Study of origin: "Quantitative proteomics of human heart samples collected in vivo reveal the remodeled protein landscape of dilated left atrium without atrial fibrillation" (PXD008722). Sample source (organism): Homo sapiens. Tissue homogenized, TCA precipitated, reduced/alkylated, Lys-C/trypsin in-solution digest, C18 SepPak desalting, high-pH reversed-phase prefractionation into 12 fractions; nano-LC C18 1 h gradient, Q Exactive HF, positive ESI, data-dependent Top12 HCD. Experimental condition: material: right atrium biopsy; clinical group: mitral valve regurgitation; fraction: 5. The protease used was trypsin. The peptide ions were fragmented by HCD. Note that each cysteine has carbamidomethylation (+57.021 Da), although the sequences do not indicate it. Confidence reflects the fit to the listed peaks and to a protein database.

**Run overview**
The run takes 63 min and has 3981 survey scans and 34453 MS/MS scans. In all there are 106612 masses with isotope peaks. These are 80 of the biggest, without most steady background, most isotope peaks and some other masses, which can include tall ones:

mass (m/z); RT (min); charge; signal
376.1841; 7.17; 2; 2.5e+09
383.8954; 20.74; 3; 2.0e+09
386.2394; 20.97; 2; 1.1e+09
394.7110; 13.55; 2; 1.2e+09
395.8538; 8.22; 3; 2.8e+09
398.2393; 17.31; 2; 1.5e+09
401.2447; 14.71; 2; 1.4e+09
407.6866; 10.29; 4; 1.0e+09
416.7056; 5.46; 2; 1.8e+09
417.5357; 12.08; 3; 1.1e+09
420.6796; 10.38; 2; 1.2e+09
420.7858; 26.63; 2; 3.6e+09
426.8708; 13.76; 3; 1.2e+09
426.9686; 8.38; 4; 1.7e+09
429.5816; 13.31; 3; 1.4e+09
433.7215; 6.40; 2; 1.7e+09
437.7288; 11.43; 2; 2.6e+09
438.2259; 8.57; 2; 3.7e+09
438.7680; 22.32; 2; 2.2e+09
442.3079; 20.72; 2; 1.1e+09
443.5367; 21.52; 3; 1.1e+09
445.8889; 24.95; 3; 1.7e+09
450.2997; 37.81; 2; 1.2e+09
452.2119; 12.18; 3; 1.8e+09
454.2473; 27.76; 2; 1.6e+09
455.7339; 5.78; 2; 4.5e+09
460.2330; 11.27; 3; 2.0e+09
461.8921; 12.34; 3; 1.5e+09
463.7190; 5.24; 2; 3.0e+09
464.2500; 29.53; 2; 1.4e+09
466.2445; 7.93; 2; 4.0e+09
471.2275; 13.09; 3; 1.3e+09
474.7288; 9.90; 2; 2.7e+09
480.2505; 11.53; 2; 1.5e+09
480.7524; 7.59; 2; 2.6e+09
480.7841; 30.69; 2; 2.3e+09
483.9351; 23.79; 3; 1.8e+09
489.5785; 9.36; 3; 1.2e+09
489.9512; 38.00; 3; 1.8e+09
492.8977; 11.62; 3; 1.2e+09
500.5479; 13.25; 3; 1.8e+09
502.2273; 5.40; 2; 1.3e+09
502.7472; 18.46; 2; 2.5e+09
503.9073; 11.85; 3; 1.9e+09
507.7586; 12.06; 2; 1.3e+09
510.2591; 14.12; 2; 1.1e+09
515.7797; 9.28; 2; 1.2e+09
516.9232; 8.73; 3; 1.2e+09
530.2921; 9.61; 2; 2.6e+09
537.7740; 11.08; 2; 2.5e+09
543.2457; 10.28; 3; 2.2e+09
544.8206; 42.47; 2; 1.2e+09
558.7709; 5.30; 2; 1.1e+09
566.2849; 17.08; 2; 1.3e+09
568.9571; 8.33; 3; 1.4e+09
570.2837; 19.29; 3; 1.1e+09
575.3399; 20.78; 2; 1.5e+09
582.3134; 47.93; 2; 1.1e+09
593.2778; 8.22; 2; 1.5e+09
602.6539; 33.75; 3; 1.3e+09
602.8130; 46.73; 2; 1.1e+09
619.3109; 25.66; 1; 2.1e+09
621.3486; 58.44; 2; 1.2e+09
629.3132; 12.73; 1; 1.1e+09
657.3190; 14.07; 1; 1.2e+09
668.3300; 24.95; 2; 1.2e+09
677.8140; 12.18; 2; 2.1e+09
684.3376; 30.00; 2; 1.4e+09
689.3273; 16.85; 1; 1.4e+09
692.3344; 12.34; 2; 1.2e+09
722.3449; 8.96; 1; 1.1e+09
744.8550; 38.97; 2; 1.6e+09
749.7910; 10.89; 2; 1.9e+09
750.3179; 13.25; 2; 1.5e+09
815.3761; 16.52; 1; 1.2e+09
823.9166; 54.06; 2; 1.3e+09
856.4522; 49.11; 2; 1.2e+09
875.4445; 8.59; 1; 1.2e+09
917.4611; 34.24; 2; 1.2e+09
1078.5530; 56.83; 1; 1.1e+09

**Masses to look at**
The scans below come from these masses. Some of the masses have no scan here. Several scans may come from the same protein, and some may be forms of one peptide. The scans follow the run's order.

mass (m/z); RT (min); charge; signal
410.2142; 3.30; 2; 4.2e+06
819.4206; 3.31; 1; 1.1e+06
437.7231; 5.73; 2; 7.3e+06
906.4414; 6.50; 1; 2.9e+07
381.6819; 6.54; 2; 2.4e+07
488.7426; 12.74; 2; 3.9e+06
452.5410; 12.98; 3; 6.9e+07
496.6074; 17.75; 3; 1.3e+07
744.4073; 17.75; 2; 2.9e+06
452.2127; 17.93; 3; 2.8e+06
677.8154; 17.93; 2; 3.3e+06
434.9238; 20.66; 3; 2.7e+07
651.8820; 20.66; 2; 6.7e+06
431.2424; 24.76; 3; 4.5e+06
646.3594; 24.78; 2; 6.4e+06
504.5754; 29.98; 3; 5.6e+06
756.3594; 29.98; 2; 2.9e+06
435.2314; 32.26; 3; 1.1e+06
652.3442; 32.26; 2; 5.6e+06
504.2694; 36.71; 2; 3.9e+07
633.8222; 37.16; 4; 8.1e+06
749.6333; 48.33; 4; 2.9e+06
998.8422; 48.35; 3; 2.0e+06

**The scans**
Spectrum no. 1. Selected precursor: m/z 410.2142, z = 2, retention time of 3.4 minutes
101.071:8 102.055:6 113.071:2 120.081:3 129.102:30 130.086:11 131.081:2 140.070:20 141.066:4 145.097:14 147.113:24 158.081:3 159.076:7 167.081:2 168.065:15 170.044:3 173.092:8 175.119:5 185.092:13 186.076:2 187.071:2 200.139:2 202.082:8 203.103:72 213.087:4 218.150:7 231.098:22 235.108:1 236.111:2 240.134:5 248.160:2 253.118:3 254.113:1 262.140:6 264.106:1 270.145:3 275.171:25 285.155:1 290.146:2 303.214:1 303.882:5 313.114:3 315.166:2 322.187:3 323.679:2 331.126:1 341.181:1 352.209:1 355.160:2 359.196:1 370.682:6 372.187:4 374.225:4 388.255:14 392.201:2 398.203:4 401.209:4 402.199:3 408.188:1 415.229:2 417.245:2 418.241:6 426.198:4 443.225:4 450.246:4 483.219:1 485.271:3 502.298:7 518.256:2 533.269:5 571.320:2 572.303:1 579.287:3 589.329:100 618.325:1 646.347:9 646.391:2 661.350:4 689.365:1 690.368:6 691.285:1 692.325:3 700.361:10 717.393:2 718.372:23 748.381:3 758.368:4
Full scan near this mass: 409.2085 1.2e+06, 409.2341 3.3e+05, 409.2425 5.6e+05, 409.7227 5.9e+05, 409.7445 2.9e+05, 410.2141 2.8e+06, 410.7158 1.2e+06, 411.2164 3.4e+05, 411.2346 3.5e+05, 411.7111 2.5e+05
Identified fragments:
y1 147.113
y2 218.150
y3 275.171
y4 388.255
y5 502.298
y6 589.329
y7 718.372
b2 231.098
y1-H2O 129.102
y1-NH3 130.086
y2-H2O 200.139
y5-NH3 485.271
y6-H2O 571.320
y6-NH3 572.303
y7-H2O 700.361
b2-H2O 213.087
a2 203.103
prec-H2O^2 401.209
internal SN 202.082
internal NLG 285.155
internal ESN-H2O 313.114
internal SNL 315.166
internal ESN 331.126
internal SNLG 372.187
immonium E 102.055
Proposed sequence: TESNLGAK
Chance of being right: 99%

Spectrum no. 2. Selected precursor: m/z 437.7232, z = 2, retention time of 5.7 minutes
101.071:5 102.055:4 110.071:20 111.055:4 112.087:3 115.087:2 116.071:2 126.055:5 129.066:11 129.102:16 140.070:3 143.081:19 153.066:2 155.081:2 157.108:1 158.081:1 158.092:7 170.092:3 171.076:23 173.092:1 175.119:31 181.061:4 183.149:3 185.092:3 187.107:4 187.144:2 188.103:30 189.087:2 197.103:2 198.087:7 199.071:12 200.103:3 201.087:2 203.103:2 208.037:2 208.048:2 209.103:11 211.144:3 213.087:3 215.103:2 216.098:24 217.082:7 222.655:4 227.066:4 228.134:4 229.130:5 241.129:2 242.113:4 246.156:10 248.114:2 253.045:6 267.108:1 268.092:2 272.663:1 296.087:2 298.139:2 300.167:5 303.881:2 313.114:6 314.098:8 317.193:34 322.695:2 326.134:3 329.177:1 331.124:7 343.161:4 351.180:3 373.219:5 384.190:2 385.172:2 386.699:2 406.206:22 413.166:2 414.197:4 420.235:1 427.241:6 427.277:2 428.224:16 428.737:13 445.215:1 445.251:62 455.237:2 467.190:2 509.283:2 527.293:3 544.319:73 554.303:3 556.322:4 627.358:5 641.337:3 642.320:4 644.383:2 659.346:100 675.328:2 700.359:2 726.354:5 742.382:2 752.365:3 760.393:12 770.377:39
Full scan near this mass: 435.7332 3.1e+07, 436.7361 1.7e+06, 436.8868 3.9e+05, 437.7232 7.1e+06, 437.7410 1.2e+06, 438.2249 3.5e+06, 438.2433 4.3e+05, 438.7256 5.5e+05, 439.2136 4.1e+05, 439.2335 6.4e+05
Identified fragments:
y1 175.119
y2 246.156
y3 317.193
y4 445.251
y5 544.319
y5^2 272.663
y6 659.346
y7 760.393
b2 216.098
b3 331.124
y1-H2O 157.108
y1-NH3 158.092
y2-NH3 229.130
y3-NH3 300.167
y4-H2O 427.241
y4-NH3 428.224
y5-NH3 527.293
y6-H2O 641.337
y6-NH3 642.320
y7-H2O 742.382
b2-H2O 198.087
b2-NH3 199.071
b3-H2O 313.114
b3-NH3 314.098
b4-NH3 413.166
a2 188.103
internal AA-CO 115.087
internal AA 143.081
internal DV-CO 187.107
internal TD-CO 189.087
internal QA 200.103
internal DV 215.103
internal TD 217.082
internal VQ 228.134
internal DVQ 343.161
internal DVQA 414.197
immonium Q 101.071
immonium R-NH3 112.087
Proposed sequence: NTDVQAAR
Chance of being right: 99%

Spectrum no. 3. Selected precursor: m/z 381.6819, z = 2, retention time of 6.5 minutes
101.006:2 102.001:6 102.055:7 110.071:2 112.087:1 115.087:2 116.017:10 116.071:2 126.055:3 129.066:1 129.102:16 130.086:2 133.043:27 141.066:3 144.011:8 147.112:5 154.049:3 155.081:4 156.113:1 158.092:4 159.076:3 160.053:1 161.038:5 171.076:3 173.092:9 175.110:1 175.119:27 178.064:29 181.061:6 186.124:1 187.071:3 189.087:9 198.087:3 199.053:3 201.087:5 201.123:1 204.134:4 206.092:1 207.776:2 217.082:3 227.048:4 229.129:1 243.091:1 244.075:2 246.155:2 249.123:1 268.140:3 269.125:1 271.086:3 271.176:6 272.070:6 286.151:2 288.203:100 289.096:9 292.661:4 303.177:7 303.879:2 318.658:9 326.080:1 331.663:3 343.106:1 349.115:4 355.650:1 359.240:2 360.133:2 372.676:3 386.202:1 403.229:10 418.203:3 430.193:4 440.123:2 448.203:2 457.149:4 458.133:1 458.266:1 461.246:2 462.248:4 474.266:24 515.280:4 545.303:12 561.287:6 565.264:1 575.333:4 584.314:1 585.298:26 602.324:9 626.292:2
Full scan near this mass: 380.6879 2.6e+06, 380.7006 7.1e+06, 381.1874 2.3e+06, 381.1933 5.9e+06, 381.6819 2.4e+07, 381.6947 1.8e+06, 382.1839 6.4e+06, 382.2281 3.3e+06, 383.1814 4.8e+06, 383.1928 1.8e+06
Identified fragments:
y1 175.119
y2 288.203
y4 474.266
b2 129.066
b3 289.096
y1-NH3 158.092
y2-NH3 271.176
b3-H2O 271.086
b5-H2O 457.149
prec-H2O^2 372.676
immonium E 102.055
immonium R-NH3 112.087
immonium C(cam) 133.043
Proposed sequence: GACGELR
Chance of being right: 65%
Close rivals: none of these (35%)

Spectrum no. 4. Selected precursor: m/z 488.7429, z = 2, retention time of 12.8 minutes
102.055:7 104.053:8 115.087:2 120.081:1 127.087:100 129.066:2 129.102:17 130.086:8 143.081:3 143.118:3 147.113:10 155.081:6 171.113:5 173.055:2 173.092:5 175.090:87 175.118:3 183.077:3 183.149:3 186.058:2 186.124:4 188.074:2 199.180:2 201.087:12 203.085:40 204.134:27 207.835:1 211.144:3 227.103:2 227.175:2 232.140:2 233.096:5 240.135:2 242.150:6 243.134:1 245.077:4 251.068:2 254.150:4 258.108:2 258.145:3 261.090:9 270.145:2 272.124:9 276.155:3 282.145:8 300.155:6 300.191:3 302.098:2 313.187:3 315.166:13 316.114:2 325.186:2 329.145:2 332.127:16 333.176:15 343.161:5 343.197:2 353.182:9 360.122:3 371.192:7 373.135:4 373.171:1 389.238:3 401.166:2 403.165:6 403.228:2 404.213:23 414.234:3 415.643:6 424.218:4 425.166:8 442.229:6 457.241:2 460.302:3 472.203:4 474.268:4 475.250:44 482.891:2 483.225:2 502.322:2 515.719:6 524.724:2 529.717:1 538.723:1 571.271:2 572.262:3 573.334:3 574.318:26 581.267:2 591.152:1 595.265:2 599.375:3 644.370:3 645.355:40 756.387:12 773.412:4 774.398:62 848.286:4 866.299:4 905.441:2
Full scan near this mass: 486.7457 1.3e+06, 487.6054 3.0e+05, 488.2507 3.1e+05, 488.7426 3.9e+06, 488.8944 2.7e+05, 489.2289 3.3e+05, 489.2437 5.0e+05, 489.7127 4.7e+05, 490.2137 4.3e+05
Identified fragments:
y1 147.113
y2 204.134
y5 574.318
y6 645.355
b3 332.127
b4 403.165
y1-H2O 129.102
y1-NH3 130.086
y2-H2O 186.124
y3-NH3 315.166
immonium E 102.055
immonium M 104.053
Proposed sequence: [+42.0106]-MASAELQGK
Chance of being right: 35%
Close rivals: none of these (65%)

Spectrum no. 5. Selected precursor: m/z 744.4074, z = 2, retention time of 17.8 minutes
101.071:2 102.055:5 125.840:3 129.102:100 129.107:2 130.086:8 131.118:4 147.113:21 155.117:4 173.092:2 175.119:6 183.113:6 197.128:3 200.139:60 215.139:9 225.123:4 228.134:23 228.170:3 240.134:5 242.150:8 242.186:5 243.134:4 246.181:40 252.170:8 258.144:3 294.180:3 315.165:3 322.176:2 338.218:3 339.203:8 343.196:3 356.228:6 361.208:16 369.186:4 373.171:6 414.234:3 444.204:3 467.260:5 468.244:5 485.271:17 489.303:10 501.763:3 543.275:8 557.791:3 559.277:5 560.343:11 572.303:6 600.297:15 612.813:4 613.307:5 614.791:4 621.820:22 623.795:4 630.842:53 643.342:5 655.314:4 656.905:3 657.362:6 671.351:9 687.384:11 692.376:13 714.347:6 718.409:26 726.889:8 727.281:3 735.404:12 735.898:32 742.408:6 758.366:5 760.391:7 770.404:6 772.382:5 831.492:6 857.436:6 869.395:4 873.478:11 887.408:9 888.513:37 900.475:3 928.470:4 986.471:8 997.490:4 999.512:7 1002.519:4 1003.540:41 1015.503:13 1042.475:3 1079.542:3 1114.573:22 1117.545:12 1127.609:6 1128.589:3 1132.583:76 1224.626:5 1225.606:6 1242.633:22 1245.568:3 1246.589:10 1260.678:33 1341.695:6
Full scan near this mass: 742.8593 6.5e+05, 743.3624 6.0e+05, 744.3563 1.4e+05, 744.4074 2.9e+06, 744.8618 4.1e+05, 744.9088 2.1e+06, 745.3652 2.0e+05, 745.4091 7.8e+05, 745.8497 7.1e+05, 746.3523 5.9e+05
Identified fragments:
y1 147.113
y2 246.181
y3 361.208
y4 489.303
y5 560.343
y7 718.409
y8 831.492
y9 888.513
y10 1003.540
y11 1132.583
y12 1260.678
y12^2 630.842
y13^2 687.384
b2 228.134
b3 356.228
b4 485.271
b5 600.297
b7 770.404
b8 857.436
b9 928.470
b10 999.512
b11 1127.609
b12 1242.633
b12^2 621.820
b13 1341.695
b13^2 671.351
y1-H2O 129.102
y1-NH3 130.086
y2-H2O 228.170
y3-H2O 343.196
y11-H2O 1114.573
y11-H2O^2 557.791
b3-H2O 338.218
b3-NH3 339.203
b4-H2O 467.260
b4-NH3 468.244
b12-H2O 1224.626
b12-NH3 1225.606
b12-H2O^2 612.813
b12-NH3^2 613.307
a2 200.139
a5 572.303
a7 742.408
a9 900.475
prec-H2O^2 735.404
prec-NH3^2 735.898
internal KE-H2O 240.134
internal LK 242.186
internal KE 258.144
internal AKD 315.165
internal KED 373.171
internal AKDV 414.234
immonium E 102.055
Proposed sequence: NLKEDGISAAKDVK
Chance of being right: 99%

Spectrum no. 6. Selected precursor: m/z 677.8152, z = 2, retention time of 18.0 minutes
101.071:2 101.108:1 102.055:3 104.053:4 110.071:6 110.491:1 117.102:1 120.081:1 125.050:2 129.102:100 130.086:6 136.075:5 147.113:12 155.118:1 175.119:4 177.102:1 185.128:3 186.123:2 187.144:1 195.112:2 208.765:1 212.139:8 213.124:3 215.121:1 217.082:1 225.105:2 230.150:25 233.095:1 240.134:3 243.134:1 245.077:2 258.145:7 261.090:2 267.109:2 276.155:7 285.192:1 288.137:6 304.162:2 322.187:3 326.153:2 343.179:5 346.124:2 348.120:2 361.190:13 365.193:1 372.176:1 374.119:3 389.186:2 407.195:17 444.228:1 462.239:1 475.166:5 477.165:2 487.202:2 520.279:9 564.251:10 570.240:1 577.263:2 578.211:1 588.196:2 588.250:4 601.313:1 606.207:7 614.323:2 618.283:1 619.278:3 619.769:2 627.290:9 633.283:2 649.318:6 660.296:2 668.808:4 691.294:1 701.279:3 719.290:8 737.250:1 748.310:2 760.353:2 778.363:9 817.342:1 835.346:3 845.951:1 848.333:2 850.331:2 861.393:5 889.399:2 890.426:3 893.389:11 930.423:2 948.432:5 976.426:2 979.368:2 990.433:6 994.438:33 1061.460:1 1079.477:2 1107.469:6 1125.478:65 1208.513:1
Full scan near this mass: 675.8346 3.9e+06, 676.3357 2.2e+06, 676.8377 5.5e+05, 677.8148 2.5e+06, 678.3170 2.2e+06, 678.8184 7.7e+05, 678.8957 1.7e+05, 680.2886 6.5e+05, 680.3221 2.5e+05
Identified fragments:
y1 147.113
y2 276.155
y3 407.195
y4 520.279
y5 649.318
y6 778.363
y7 893.389
y8 994.438
y9 1125.478
y10^2 627.290
b2 230.150
b3 361.190
b4 462.239
b5 577.263
b7 835.346
b8 948.432
b9 1079.477
b10 1208.513
y1-H2O 129.102
y1-NH3 130.086
y2-H2O 258.145
y3-H2O 389.186
y6-H2O 760.353
y8-H2O 976.426
y9-H2O 1107.469
y10-H2O^2 618.283
b2-H2O 212.139
b2-NH3 213.124
b3-H2O 343.179
b4-H2O 444.228
b7-H2O 817.342
b8-H2O 930.423
b9-H2O 1061.460
prec-H2O^2 668.808
internal TD 217.082
internal MT 233.095
internal EI 243.134
internal DE 245.077
internal ME 261.090
internal TDE 346.124
internal MTD 348.120
internal EEI 372.176
internal DEE 374.119
internal TDEE 475.166
internal MTDE 477.165
internal DEEI 487.202
immonium K 101.108
immonium E 102.055
immonium M 104.053
Proposed sequence: TKMTDEEIMEK
Chance of being right: 99%

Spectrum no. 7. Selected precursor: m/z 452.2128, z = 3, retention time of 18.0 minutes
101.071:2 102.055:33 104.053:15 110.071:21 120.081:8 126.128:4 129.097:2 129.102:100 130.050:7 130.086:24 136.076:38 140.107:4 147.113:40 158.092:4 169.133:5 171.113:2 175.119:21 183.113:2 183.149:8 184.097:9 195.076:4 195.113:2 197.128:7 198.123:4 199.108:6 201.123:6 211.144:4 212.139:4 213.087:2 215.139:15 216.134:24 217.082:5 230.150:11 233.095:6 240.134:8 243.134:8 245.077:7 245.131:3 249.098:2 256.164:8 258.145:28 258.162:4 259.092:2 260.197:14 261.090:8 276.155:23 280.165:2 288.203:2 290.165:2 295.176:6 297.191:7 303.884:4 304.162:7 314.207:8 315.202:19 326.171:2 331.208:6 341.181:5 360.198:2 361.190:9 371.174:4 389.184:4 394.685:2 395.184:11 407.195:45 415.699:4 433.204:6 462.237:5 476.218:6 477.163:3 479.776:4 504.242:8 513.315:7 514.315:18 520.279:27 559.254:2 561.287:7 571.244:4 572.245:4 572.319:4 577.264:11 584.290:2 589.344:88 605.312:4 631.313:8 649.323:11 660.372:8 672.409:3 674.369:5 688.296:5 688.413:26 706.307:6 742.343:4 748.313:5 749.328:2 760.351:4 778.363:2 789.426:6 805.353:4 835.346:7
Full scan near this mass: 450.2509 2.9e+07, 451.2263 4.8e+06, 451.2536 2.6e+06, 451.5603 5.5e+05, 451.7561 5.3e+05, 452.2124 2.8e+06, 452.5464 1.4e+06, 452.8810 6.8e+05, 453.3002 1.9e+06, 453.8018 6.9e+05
Same neutral mass as scan 6, at another charge and at about the same time. The peaks in common include that scan's b5, b7, y1, y2, y3, y4, y5 and y6.
Identified fragments:
y1 147.113
y2 276.155
y3 407.195
y4 520.279
y5 649.323
y6 778.363
b2 230.150
b3 361.190
b4 462.237
b5 577.264
b6 706.307
b7 835.346
y1-H2O 129.102
y1-NH3 130.086
y2-H2O 258.145
y3-H2O 389.184
y5-H2O 631.313
y6-H2O 760.351
b2-H2O 212.139
b5-H2O 559.254
b6-H2O 688.296
internal KMTD 476.218
internal MTDE 477.163
immonium E 102.055
immonium M 104.053
Proposed sequence: TKMTDEEIMEK
Chance of being right: 99%

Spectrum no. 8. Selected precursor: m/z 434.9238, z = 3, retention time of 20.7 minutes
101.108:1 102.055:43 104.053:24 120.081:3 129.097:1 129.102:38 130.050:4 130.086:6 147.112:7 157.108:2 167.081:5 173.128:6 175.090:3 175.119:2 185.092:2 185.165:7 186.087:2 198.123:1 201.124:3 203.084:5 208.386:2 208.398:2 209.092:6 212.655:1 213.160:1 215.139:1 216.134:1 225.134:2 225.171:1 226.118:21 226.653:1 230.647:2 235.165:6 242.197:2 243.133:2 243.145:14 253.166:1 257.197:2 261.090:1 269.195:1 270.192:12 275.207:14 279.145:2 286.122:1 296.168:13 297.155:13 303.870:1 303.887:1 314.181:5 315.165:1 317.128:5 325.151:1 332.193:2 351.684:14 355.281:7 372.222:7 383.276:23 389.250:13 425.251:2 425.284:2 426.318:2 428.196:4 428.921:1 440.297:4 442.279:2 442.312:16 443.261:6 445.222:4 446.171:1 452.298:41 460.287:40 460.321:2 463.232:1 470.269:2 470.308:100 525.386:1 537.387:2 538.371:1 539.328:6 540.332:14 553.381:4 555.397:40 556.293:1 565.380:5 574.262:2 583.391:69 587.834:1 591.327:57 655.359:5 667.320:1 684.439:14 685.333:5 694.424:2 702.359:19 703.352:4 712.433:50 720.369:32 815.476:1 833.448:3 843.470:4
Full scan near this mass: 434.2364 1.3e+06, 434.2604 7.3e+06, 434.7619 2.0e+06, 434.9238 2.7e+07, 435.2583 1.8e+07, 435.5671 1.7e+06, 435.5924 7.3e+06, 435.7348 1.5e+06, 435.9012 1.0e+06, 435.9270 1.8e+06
Identified fragments:
y1 147.112
y2 275.207
y3 389.250
y4 460.287
y4^2 230.647
y5 591.327
y5^2 296.168
y6 720.369
y7 833.448
b2 270.192
b3 383.276
b4 470.308
b5 583.391
b6 712.433
b7 843.470
y1-H2O 129.102
y1-NH3 130.086
y2-H2O 257.197
y3-NH3 372.222
y4-H2O 442.279
y4-NH3 443.261
y6-H2O 702.359
y6-H2O^2 351.684
b2-NH3 253.166
b4-H2O 452.298
b4-H2O^2 226.653
b5-H2O 565.380
b6-H2O 694.424
a2 242.197
a3 355.281
a4 442.312
a5 555.397
a6 684.439
a7 815.476
prec-H2O^3 428.921
internal LS-CO 173.128
internal MA-CO 175.090
internal AN 186.087
internal LS 201.124
internal MA 203.084
internal LE-CO 215.139
internal LE 243.133
internal NK 243.145
internal EM 261.090
internal ANK 314.181
internal MAN 317.128
internal MANK 445.222
internal EMAN 446.171
immonium K 101.108
immonium E 102.055
immonium M 104.053
Proposed sequence: RLLSLEMANKK
Chance of being right: 99%

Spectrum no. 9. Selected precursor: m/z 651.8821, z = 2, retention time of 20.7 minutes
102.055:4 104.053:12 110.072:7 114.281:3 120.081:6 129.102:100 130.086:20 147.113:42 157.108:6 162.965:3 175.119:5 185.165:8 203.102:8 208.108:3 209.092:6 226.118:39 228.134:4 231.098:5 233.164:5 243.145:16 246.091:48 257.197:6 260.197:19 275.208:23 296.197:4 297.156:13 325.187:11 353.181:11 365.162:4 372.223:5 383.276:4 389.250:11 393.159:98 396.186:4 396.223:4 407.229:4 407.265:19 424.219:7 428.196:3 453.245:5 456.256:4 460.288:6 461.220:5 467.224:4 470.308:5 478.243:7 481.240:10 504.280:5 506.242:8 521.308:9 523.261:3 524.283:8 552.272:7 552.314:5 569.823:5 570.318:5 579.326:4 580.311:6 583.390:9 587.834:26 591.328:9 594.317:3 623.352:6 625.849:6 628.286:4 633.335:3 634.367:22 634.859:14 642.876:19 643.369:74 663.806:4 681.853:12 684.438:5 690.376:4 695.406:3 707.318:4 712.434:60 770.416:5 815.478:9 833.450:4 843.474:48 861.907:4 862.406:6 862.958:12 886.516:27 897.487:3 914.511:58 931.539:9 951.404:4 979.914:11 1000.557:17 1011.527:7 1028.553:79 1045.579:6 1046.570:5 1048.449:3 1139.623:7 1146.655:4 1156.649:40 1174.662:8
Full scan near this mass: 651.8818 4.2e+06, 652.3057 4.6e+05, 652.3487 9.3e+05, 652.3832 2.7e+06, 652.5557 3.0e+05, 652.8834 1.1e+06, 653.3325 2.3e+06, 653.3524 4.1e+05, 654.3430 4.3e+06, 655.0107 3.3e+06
Same neutral mass as scan 8, at another charge and at about the same time. Recurring here: that scan's b6, b7, y1, y2, y3, y4, y5 and y7.
Identified fragments:
y1 147.113
y2 275.208
y3 389.250
y4 460.288
y5 591.328
y7 833.450
y10 1146.655
b3 383.276
b4 470.308
b5 583.390
b6 712.434
b7 843.474
b8 914.511
b9 1028.553
b10 1156.649
y1-H2O 129.102
y1-NH3 130.086
y2-H2O 257.197
y3-NH3 372.223
b6-NH3 695.406
b8-NH3 897.487
b9-NH3 1011.527
b10-NH3 1139.623
b10-H2O^2 569.823
b10-NH3^2 570.318
a6 684.438
a7 815.478
a8 886.516
a9 1000.557
prec-H2O^2 642.876
prec-NH3^2 643.369
internal NK 243.145
immonium E 102.055
immonium M 104.053
Proposed sequence: RLLSLEMANKK
Chance of being right: 99%

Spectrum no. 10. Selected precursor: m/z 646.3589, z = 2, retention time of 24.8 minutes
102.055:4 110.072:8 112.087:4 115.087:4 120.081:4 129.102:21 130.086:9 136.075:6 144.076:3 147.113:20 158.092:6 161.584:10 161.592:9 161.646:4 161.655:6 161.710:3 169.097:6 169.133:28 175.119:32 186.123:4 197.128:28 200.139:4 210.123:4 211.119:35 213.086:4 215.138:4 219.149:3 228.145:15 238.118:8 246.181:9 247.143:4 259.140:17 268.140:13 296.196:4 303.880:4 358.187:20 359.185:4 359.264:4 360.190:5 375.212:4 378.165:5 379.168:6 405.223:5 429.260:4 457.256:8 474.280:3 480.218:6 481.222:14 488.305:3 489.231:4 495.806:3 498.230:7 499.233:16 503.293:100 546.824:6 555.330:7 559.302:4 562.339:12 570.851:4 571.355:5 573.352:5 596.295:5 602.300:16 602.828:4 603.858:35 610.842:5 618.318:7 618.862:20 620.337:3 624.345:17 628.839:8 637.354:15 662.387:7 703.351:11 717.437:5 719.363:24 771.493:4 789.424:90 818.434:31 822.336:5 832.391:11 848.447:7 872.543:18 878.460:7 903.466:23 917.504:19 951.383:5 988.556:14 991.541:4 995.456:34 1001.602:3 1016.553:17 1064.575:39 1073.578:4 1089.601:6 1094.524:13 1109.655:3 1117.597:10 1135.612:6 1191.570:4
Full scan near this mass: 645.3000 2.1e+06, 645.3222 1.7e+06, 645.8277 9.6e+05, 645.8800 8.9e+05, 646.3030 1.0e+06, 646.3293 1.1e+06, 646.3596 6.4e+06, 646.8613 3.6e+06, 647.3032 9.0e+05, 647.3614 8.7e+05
Identified fragments:
y1 175.119
y5 503.293
y6 618.318
y7 719.363
y7^2 360.190
y8 818.434
y9 917.504
y10 1064.575
y11^2 610.842
b2 228.145
b3 375.212
b4 474.280
b5 573.352
b7 789.424
b9 903.466
b10 1016.553
b11 1117.597
b11^2 559.302
y1-NH3 158.092
y2-NH3 259.140
b2-NH3 211.119
b3-NH3 358.187
b4-NH3 457.256
a10 988.556
a11 1089.601
prec-H2O^2 637.354
internal IT-H2O 197.128
internal IT 215.138
internal FV-CO 219.149
internal FV 247.143
immonium R-NH3 112.087
immonium F 120.081
Proposed sequence: ARFVVTDGGITR
Chance of being right: 99%

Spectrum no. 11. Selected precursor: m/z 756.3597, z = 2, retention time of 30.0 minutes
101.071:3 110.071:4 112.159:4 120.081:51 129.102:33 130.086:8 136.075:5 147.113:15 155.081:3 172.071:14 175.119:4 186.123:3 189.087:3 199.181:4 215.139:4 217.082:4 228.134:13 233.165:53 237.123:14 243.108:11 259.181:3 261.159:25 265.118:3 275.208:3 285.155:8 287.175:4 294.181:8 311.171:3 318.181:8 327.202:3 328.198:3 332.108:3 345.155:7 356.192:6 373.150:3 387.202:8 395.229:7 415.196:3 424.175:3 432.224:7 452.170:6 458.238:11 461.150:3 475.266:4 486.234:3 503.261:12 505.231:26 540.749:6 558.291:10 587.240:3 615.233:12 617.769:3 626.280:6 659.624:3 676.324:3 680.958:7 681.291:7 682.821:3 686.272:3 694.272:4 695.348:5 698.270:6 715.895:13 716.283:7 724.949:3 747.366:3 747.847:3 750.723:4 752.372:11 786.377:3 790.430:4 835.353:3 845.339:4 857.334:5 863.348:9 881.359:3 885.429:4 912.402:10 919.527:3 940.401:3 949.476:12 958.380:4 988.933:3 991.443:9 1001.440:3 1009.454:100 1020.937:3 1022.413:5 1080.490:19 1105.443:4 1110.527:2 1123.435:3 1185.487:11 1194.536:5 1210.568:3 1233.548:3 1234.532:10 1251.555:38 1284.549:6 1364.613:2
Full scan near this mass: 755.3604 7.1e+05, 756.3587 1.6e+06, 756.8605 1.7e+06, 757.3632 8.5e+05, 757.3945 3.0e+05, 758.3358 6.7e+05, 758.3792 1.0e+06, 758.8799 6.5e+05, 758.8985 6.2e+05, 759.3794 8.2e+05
Identified fragments:
y1 147.113
y2 294.181
y3 395.229
y4 558.291
y5 695.348
y6 752.372
y7 912.402
y8 1009.454
y8^2 505.231
y9 1080.490
y9^2 540.749
y10 1194.536
y11 1251.555
y11^2 626.280
y12^2 682.821
b2 261.159
b3 318.181
b4 432.224
b5 503.261
y1-H2O 129.102
y1-NH3 130.086
y8-H2O 991.443
y11-H2O 1233.548
y11-NH3 1234.532
y11-NH3^2 617.769
b4-NH3 415.196
b5-NH3 486.234
a2 233.165
a5 475.266
prec-NH3^2 747.847
internal GN 172.071
internal YT-CO 237.123
internal GNA 243.108
internal YT 265.118
internal LGN 285.155
internal LGNA 356.192
internal PCGH 452.170
internal PCGHY 615.233
internal PCGHYT 716.283
immonium H 110.071
immonium F 120.081
immonium Y 136.075
Proposed sequence: FLGNAPCGHYTFK
Chance of being right: 99%

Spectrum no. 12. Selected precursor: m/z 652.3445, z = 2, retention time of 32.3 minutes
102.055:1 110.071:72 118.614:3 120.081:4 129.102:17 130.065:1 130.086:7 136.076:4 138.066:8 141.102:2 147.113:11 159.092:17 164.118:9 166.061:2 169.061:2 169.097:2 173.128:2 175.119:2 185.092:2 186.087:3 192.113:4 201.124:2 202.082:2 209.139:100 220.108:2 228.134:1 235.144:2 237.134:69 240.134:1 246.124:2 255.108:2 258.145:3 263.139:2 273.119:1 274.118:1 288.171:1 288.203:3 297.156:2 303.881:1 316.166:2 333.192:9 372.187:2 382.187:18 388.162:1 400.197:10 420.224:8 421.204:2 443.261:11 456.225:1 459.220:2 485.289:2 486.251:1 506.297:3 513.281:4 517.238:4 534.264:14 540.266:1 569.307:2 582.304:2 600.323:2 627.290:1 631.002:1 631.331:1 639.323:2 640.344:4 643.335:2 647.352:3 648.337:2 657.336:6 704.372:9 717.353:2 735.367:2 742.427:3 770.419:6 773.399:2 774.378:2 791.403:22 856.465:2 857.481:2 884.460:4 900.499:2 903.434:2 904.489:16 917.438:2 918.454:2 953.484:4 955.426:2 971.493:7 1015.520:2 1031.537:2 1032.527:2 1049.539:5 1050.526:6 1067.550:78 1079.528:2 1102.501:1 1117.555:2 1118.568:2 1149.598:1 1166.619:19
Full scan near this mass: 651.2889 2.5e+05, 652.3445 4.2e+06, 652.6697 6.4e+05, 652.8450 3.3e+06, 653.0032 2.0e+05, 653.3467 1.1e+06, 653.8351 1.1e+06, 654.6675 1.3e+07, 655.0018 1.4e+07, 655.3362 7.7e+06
Identified fragments:
y1 147.113
y2 333.192
y3 420.224
y4 534.264
y5 647.352
y6 704.372
y7 791.403
y8 904.489
y9 1067.550
y10 1166.619
b2 237.134
b3 400.197
b4 513.281
b6 657.336
b7 770.419
b8 884.460
b9 971.493
b9^2 486.251
y1-H2O 129.102
y1-NH3 130.086
y2-NH3 316.166
y4-NH3 517.238
y7-H2O 773.399
y7-NH3 774.378
y9-H2O 1049.539
y9-NH3 1050.526
y10-NH3 1149.598
b3-H2O 382.187
b5-H2O 582.304
b6-H2O 639.323
b9-H2O 953.484
a2 209.139
a4 485.289
a7 742.427
a8 856.465
prec-H2O^2 643.335
internal LS-CO 173.128
internal LS 201.124
internal NS 202.082
internal IN 228.134
internal VY-CO 235.144
internal LSG-H2O 240.134
internal SW-CO 246.124
internal LSG 258.145
internal VY 263.139
internal SW 274.118
internal SGIN 372.187
internal NSW 388.162
immonium H 110.071
immonium Y 136.076
immonium W 159.092
Proposed sequence: HVYLSGINSWK
Chance of being right: 99%

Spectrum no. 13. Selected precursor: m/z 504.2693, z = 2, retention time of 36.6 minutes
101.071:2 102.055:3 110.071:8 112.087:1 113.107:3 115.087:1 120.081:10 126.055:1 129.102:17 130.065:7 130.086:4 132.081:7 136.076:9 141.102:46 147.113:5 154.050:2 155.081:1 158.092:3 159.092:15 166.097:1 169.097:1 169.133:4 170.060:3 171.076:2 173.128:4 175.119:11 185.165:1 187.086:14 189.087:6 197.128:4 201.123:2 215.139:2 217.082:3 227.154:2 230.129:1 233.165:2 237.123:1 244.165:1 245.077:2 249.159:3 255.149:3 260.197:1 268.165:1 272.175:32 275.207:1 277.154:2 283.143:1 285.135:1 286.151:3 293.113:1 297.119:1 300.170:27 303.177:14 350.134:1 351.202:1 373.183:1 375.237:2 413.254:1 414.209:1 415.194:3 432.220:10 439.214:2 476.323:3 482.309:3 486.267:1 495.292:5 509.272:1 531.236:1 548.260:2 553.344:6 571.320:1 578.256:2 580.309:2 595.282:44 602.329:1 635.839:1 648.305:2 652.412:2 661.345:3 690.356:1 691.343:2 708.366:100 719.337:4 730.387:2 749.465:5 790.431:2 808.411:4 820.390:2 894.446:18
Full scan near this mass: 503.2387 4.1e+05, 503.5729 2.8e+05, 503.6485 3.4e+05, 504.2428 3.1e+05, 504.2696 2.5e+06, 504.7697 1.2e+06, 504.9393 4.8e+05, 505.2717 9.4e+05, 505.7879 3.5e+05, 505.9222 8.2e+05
Identified fragments:
y1 175.119
y3 303.177
y4 432.220
y5 595.282
y6 708.366
y7 894.446
b2 300.170
b3 413.254
y1-NH3 158.092
y3-NH3 286.151
y4-H2O 414.209
y4-NH3 415.194
y5-NH3 578.256
y6-H2O 690.356
y6-NH3 691.343
y7-NH3^2 439.214
a2 272.175
internal LY-CO 249.159
internal LY 277.154
internal YE 293.113
internal YEG 350.134
immonium E 102.055
immonium R-NH3 112.087
immonium Y 136.076
immonium W 159.092
Proposed sequence: LWLYEGAR
Chance of being right: 99%

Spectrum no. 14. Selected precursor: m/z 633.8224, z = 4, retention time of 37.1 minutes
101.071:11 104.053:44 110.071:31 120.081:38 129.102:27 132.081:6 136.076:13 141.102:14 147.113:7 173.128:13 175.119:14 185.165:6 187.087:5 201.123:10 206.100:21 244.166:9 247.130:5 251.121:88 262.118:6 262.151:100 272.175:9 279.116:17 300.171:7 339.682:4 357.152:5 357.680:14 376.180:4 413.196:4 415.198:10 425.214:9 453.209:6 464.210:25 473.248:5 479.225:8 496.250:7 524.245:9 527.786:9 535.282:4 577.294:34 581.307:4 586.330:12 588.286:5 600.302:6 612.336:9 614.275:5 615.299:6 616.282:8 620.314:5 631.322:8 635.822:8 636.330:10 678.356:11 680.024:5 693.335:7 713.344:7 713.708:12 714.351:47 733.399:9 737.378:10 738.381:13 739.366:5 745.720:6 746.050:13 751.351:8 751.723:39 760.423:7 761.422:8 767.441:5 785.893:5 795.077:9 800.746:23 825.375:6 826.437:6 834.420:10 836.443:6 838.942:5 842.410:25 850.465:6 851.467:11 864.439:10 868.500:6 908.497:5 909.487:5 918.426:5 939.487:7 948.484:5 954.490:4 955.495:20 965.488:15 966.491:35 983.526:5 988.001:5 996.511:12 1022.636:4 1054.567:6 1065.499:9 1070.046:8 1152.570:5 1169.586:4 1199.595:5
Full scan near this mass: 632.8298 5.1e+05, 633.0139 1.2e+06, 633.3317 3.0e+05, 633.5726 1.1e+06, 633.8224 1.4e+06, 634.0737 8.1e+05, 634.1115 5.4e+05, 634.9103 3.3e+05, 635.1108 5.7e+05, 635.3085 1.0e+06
Identified fragments:
y1 175.119
y2 262.151
y4 464.210
y5 577.294
y6 714.351
y6^2 357.680
y7 842.410
y8 955.495
y9 1054.567
y9^2 527.786
y10 1169.586
y11^2 635.822
y12^2 693.335
y14^2 785.893
y15^2 834.420
y18^3 680.024
y19^3 713.708
y20^3 751.723
y21^3 800.746
b2 279.116
b6 751.351
b6^2 376.180
b7 864.439
b11^2 631.322
y7-NH3^2 413.196
y10-NH3 1152.570
a2 251.121
a7 836.443
internal LS-CO 173.128
internal LS 201.123
internal FN 262.118
internal HLSD 453.209
internal NTTR 473.248
internal PGKDTD 614.275
immonium Q 101.071
immonium M 104.053
immonium H 110.071
immonium F 120.081
y11^2+i 636.330
Proposed sequence: MFNTTRIPGKDTDVLQHLSDSR isolated at M+1
Chance of being right: 99%

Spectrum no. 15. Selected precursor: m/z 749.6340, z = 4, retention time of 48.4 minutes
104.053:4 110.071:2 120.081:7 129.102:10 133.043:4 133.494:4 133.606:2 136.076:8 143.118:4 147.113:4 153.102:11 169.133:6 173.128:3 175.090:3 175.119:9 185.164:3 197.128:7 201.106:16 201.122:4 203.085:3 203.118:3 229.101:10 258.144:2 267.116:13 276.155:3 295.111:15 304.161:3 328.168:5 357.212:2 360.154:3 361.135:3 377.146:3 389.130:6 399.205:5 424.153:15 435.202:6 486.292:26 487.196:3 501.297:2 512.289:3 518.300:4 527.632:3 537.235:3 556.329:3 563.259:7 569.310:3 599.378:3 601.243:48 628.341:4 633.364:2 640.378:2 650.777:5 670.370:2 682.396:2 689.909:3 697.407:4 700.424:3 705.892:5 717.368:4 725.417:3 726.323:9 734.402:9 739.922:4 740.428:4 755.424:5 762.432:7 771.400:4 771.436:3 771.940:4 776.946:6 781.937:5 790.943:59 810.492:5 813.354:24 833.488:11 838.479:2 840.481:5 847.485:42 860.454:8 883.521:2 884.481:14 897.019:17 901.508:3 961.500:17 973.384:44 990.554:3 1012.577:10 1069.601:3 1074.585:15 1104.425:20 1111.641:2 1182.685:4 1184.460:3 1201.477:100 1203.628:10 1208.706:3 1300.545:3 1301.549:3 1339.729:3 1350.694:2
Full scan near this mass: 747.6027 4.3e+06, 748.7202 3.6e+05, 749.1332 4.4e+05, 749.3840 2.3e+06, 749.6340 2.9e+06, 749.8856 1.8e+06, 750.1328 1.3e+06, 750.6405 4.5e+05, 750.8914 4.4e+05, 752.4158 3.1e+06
Identified fragments:
y1 175.119
y2 304.161
y3 435.202
y4 563.259
y5 726.323
y6 813.354
y7 973.384
y7^2 487.196
y8 1104.425
y9 1201.477
y9^2 601.243
y10 1300.545
y10^2 650.777
b3 357.212
b6 771.400
b7 884.481
b8 1012.577
b10 1208.706
b11 1339.729
b11^2 670.370
b12^2 705.892
b13^2 762.432
b14^2 790.943
b14^3 527.632
b15^2 847.485
b16^2 897.019
y9-NH3 1184.460
b14-H2O^2 781.937
b15-H2O^2 838.479
internal PV-CO 169.133
internal MA-CO 175.090
internal PV 197.128
internal PM-CO 201.106
internal MA 203.085
internal PM 229.101
internal PVM 328.168
internal PMC 389.130
internal PVMA 399.205
internal PVMAL 512.289
internal PVMALG 569.310
immonium M 104.053
immonium C(cam) 133.043
immonium Y 136.076
y10+i 1301.549
Proposed sequence: KLDREEIKPVMALGIVPMCSYQMER isolated at M+2
Chance of being right: 99%

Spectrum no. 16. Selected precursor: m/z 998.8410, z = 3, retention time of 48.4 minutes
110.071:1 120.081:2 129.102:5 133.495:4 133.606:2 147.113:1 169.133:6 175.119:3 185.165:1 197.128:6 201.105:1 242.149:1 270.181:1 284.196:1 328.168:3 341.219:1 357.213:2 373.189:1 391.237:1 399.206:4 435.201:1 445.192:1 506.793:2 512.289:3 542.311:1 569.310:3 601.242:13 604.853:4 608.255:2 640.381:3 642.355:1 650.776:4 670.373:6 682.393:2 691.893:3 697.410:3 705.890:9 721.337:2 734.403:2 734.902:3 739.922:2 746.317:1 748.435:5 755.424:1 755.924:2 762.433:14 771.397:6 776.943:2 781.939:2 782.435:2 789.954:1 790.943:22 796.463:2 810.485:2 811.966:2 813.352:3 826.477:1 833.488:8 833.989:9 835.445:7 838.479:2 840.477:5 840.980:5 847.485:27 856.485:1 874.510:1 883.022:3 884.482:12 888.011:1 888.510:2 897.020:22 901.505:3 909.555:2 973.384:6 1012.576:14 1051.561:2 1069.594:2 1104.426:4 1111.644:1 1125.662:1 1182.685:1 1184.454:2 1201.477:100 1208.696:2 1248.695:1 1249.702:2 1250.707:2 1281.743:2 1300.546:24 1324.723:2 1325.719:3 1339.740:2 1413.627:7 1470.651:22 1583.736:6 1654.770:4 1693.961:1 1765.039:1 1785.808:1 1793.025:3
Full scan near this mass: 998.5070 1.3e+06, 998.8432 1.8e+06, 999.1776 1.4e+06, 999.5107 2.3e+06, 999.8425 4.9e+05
Identified fragments:
y1 175.119
y3 435.201
y6 813.352
y7 973.384
y8 1104.426
y9 1201.477
y9^2 601.242
y10 1300.546
y10^2 650.776
y11 1413.627
y12 1470.651
y13 1583.736
y14 1654.770
y15 1785.808
b3 357.213
b5 642.355
b6 771.397
b7 884.482
b8 1012.576
b8^2 506.793
b10 1208.696
b10^2 604.853
b11 1339.740
b11^2 670.373
b12^2 705.890
b13^2 762.433
b14^2 790.943
b15 1693.961
b15^2 847.485
b16 1793.025
b16^2 897.020
y9-NH3 1184.454
b14-H2O^2 781.939
b14-NH3^2 782.435
b15-H2O^2 838.479
b16-H2O^2 888.011
b16-NH3^2 888.510
a7 856.485
a16 1765.039
internal PV-CO 169.133
internal PV 197.128
internal ALG 242.149
internal GIV 270.181
internal LGI 284.196
internal PVM 328.168
internal MALG 373.189
internal PVMA 399.206
internal PVMAL 512.289
internal PVMALG 569.310
Proposed sequence: KLDREEIKPVMALGIVPMCSYQMER isolated at M+1
Chance of being right: 99%

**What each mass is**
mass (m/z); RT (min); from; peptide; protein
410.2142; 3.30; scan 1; TESNLGAK; MRPL46
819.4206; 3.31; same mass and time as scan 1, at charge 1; TESNLGAK; MRPL46
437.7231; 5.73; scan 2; NTDVQAAR; CPT1B
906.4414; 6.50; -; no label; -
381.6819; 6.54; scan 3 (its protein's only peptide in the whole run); GACGELR (uncertain); ABCC10, if the peptide is right (rests on one peptide)
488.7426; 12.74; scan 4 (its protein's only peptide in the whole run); [+42.0106]-MASAELQGK (only a guess); PPP1R21, if the peptide is right (rests on one peptide)
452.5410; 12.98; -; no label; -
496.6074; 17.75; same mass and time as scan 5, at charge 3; NLKEDGISAAKDVK; GNAO1
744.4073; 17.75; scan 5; NLKEDGISAAKDVK; GNAO1
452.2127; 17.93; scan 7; TKMTDEEIMEK; PAK2
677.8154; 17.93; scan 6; TKMTDEEIMEK; PAK2
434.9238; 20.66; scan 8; RLLSLEMANKK; MRPS15
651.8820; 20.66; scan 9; RLLSLEMANKK; MRPS15
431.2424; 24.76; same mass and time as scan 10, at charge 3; ARFVVTDGGITR; CACNA2D1
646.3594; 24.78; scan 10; ARFVVTDGGITR; CACNA2D1
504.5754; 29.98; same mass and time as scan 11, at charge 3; FLGNAPCGHYTFK; MRPL46
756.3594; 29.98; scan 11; FLGNAPCGHYTFK; MRPL46
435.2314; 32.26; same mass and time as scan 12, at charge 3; HVYLSGINSWK; CPT1B
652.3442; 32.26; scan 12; HVYLSGINSWK; CPT1B
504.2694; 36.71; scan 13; LWLYEGAR; CPT1B
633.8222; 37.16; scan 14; MFNTTRIPGKDTDVLQHLSDSR isolated at M+1; CPT1B
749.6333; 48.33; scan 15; KLDREEIKPVMALGIVPMCSYQMER isolated at M+2; CPT1B
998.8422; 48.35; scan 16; KLDREEIKPVMALGIVPMCSYQMER isolated at M+1; CPT1B

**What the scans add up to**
- Scans 1 and 11: 2 peptides of Large ribosomal subunit protein mL46 (MRPL46, Q9H2W6). These scans cover residues 204-216 and 223-230 of its 279 residues.
- Scans 2, 12, 13, 14, 15 and 16: 5 peptides of Carnitine O-palmitoyltransferase 1, muscle isoform (CPT1B, Q92523). These scans cover residues 30-40, 266-273, 287-333 and 346-353 of its 772 residues.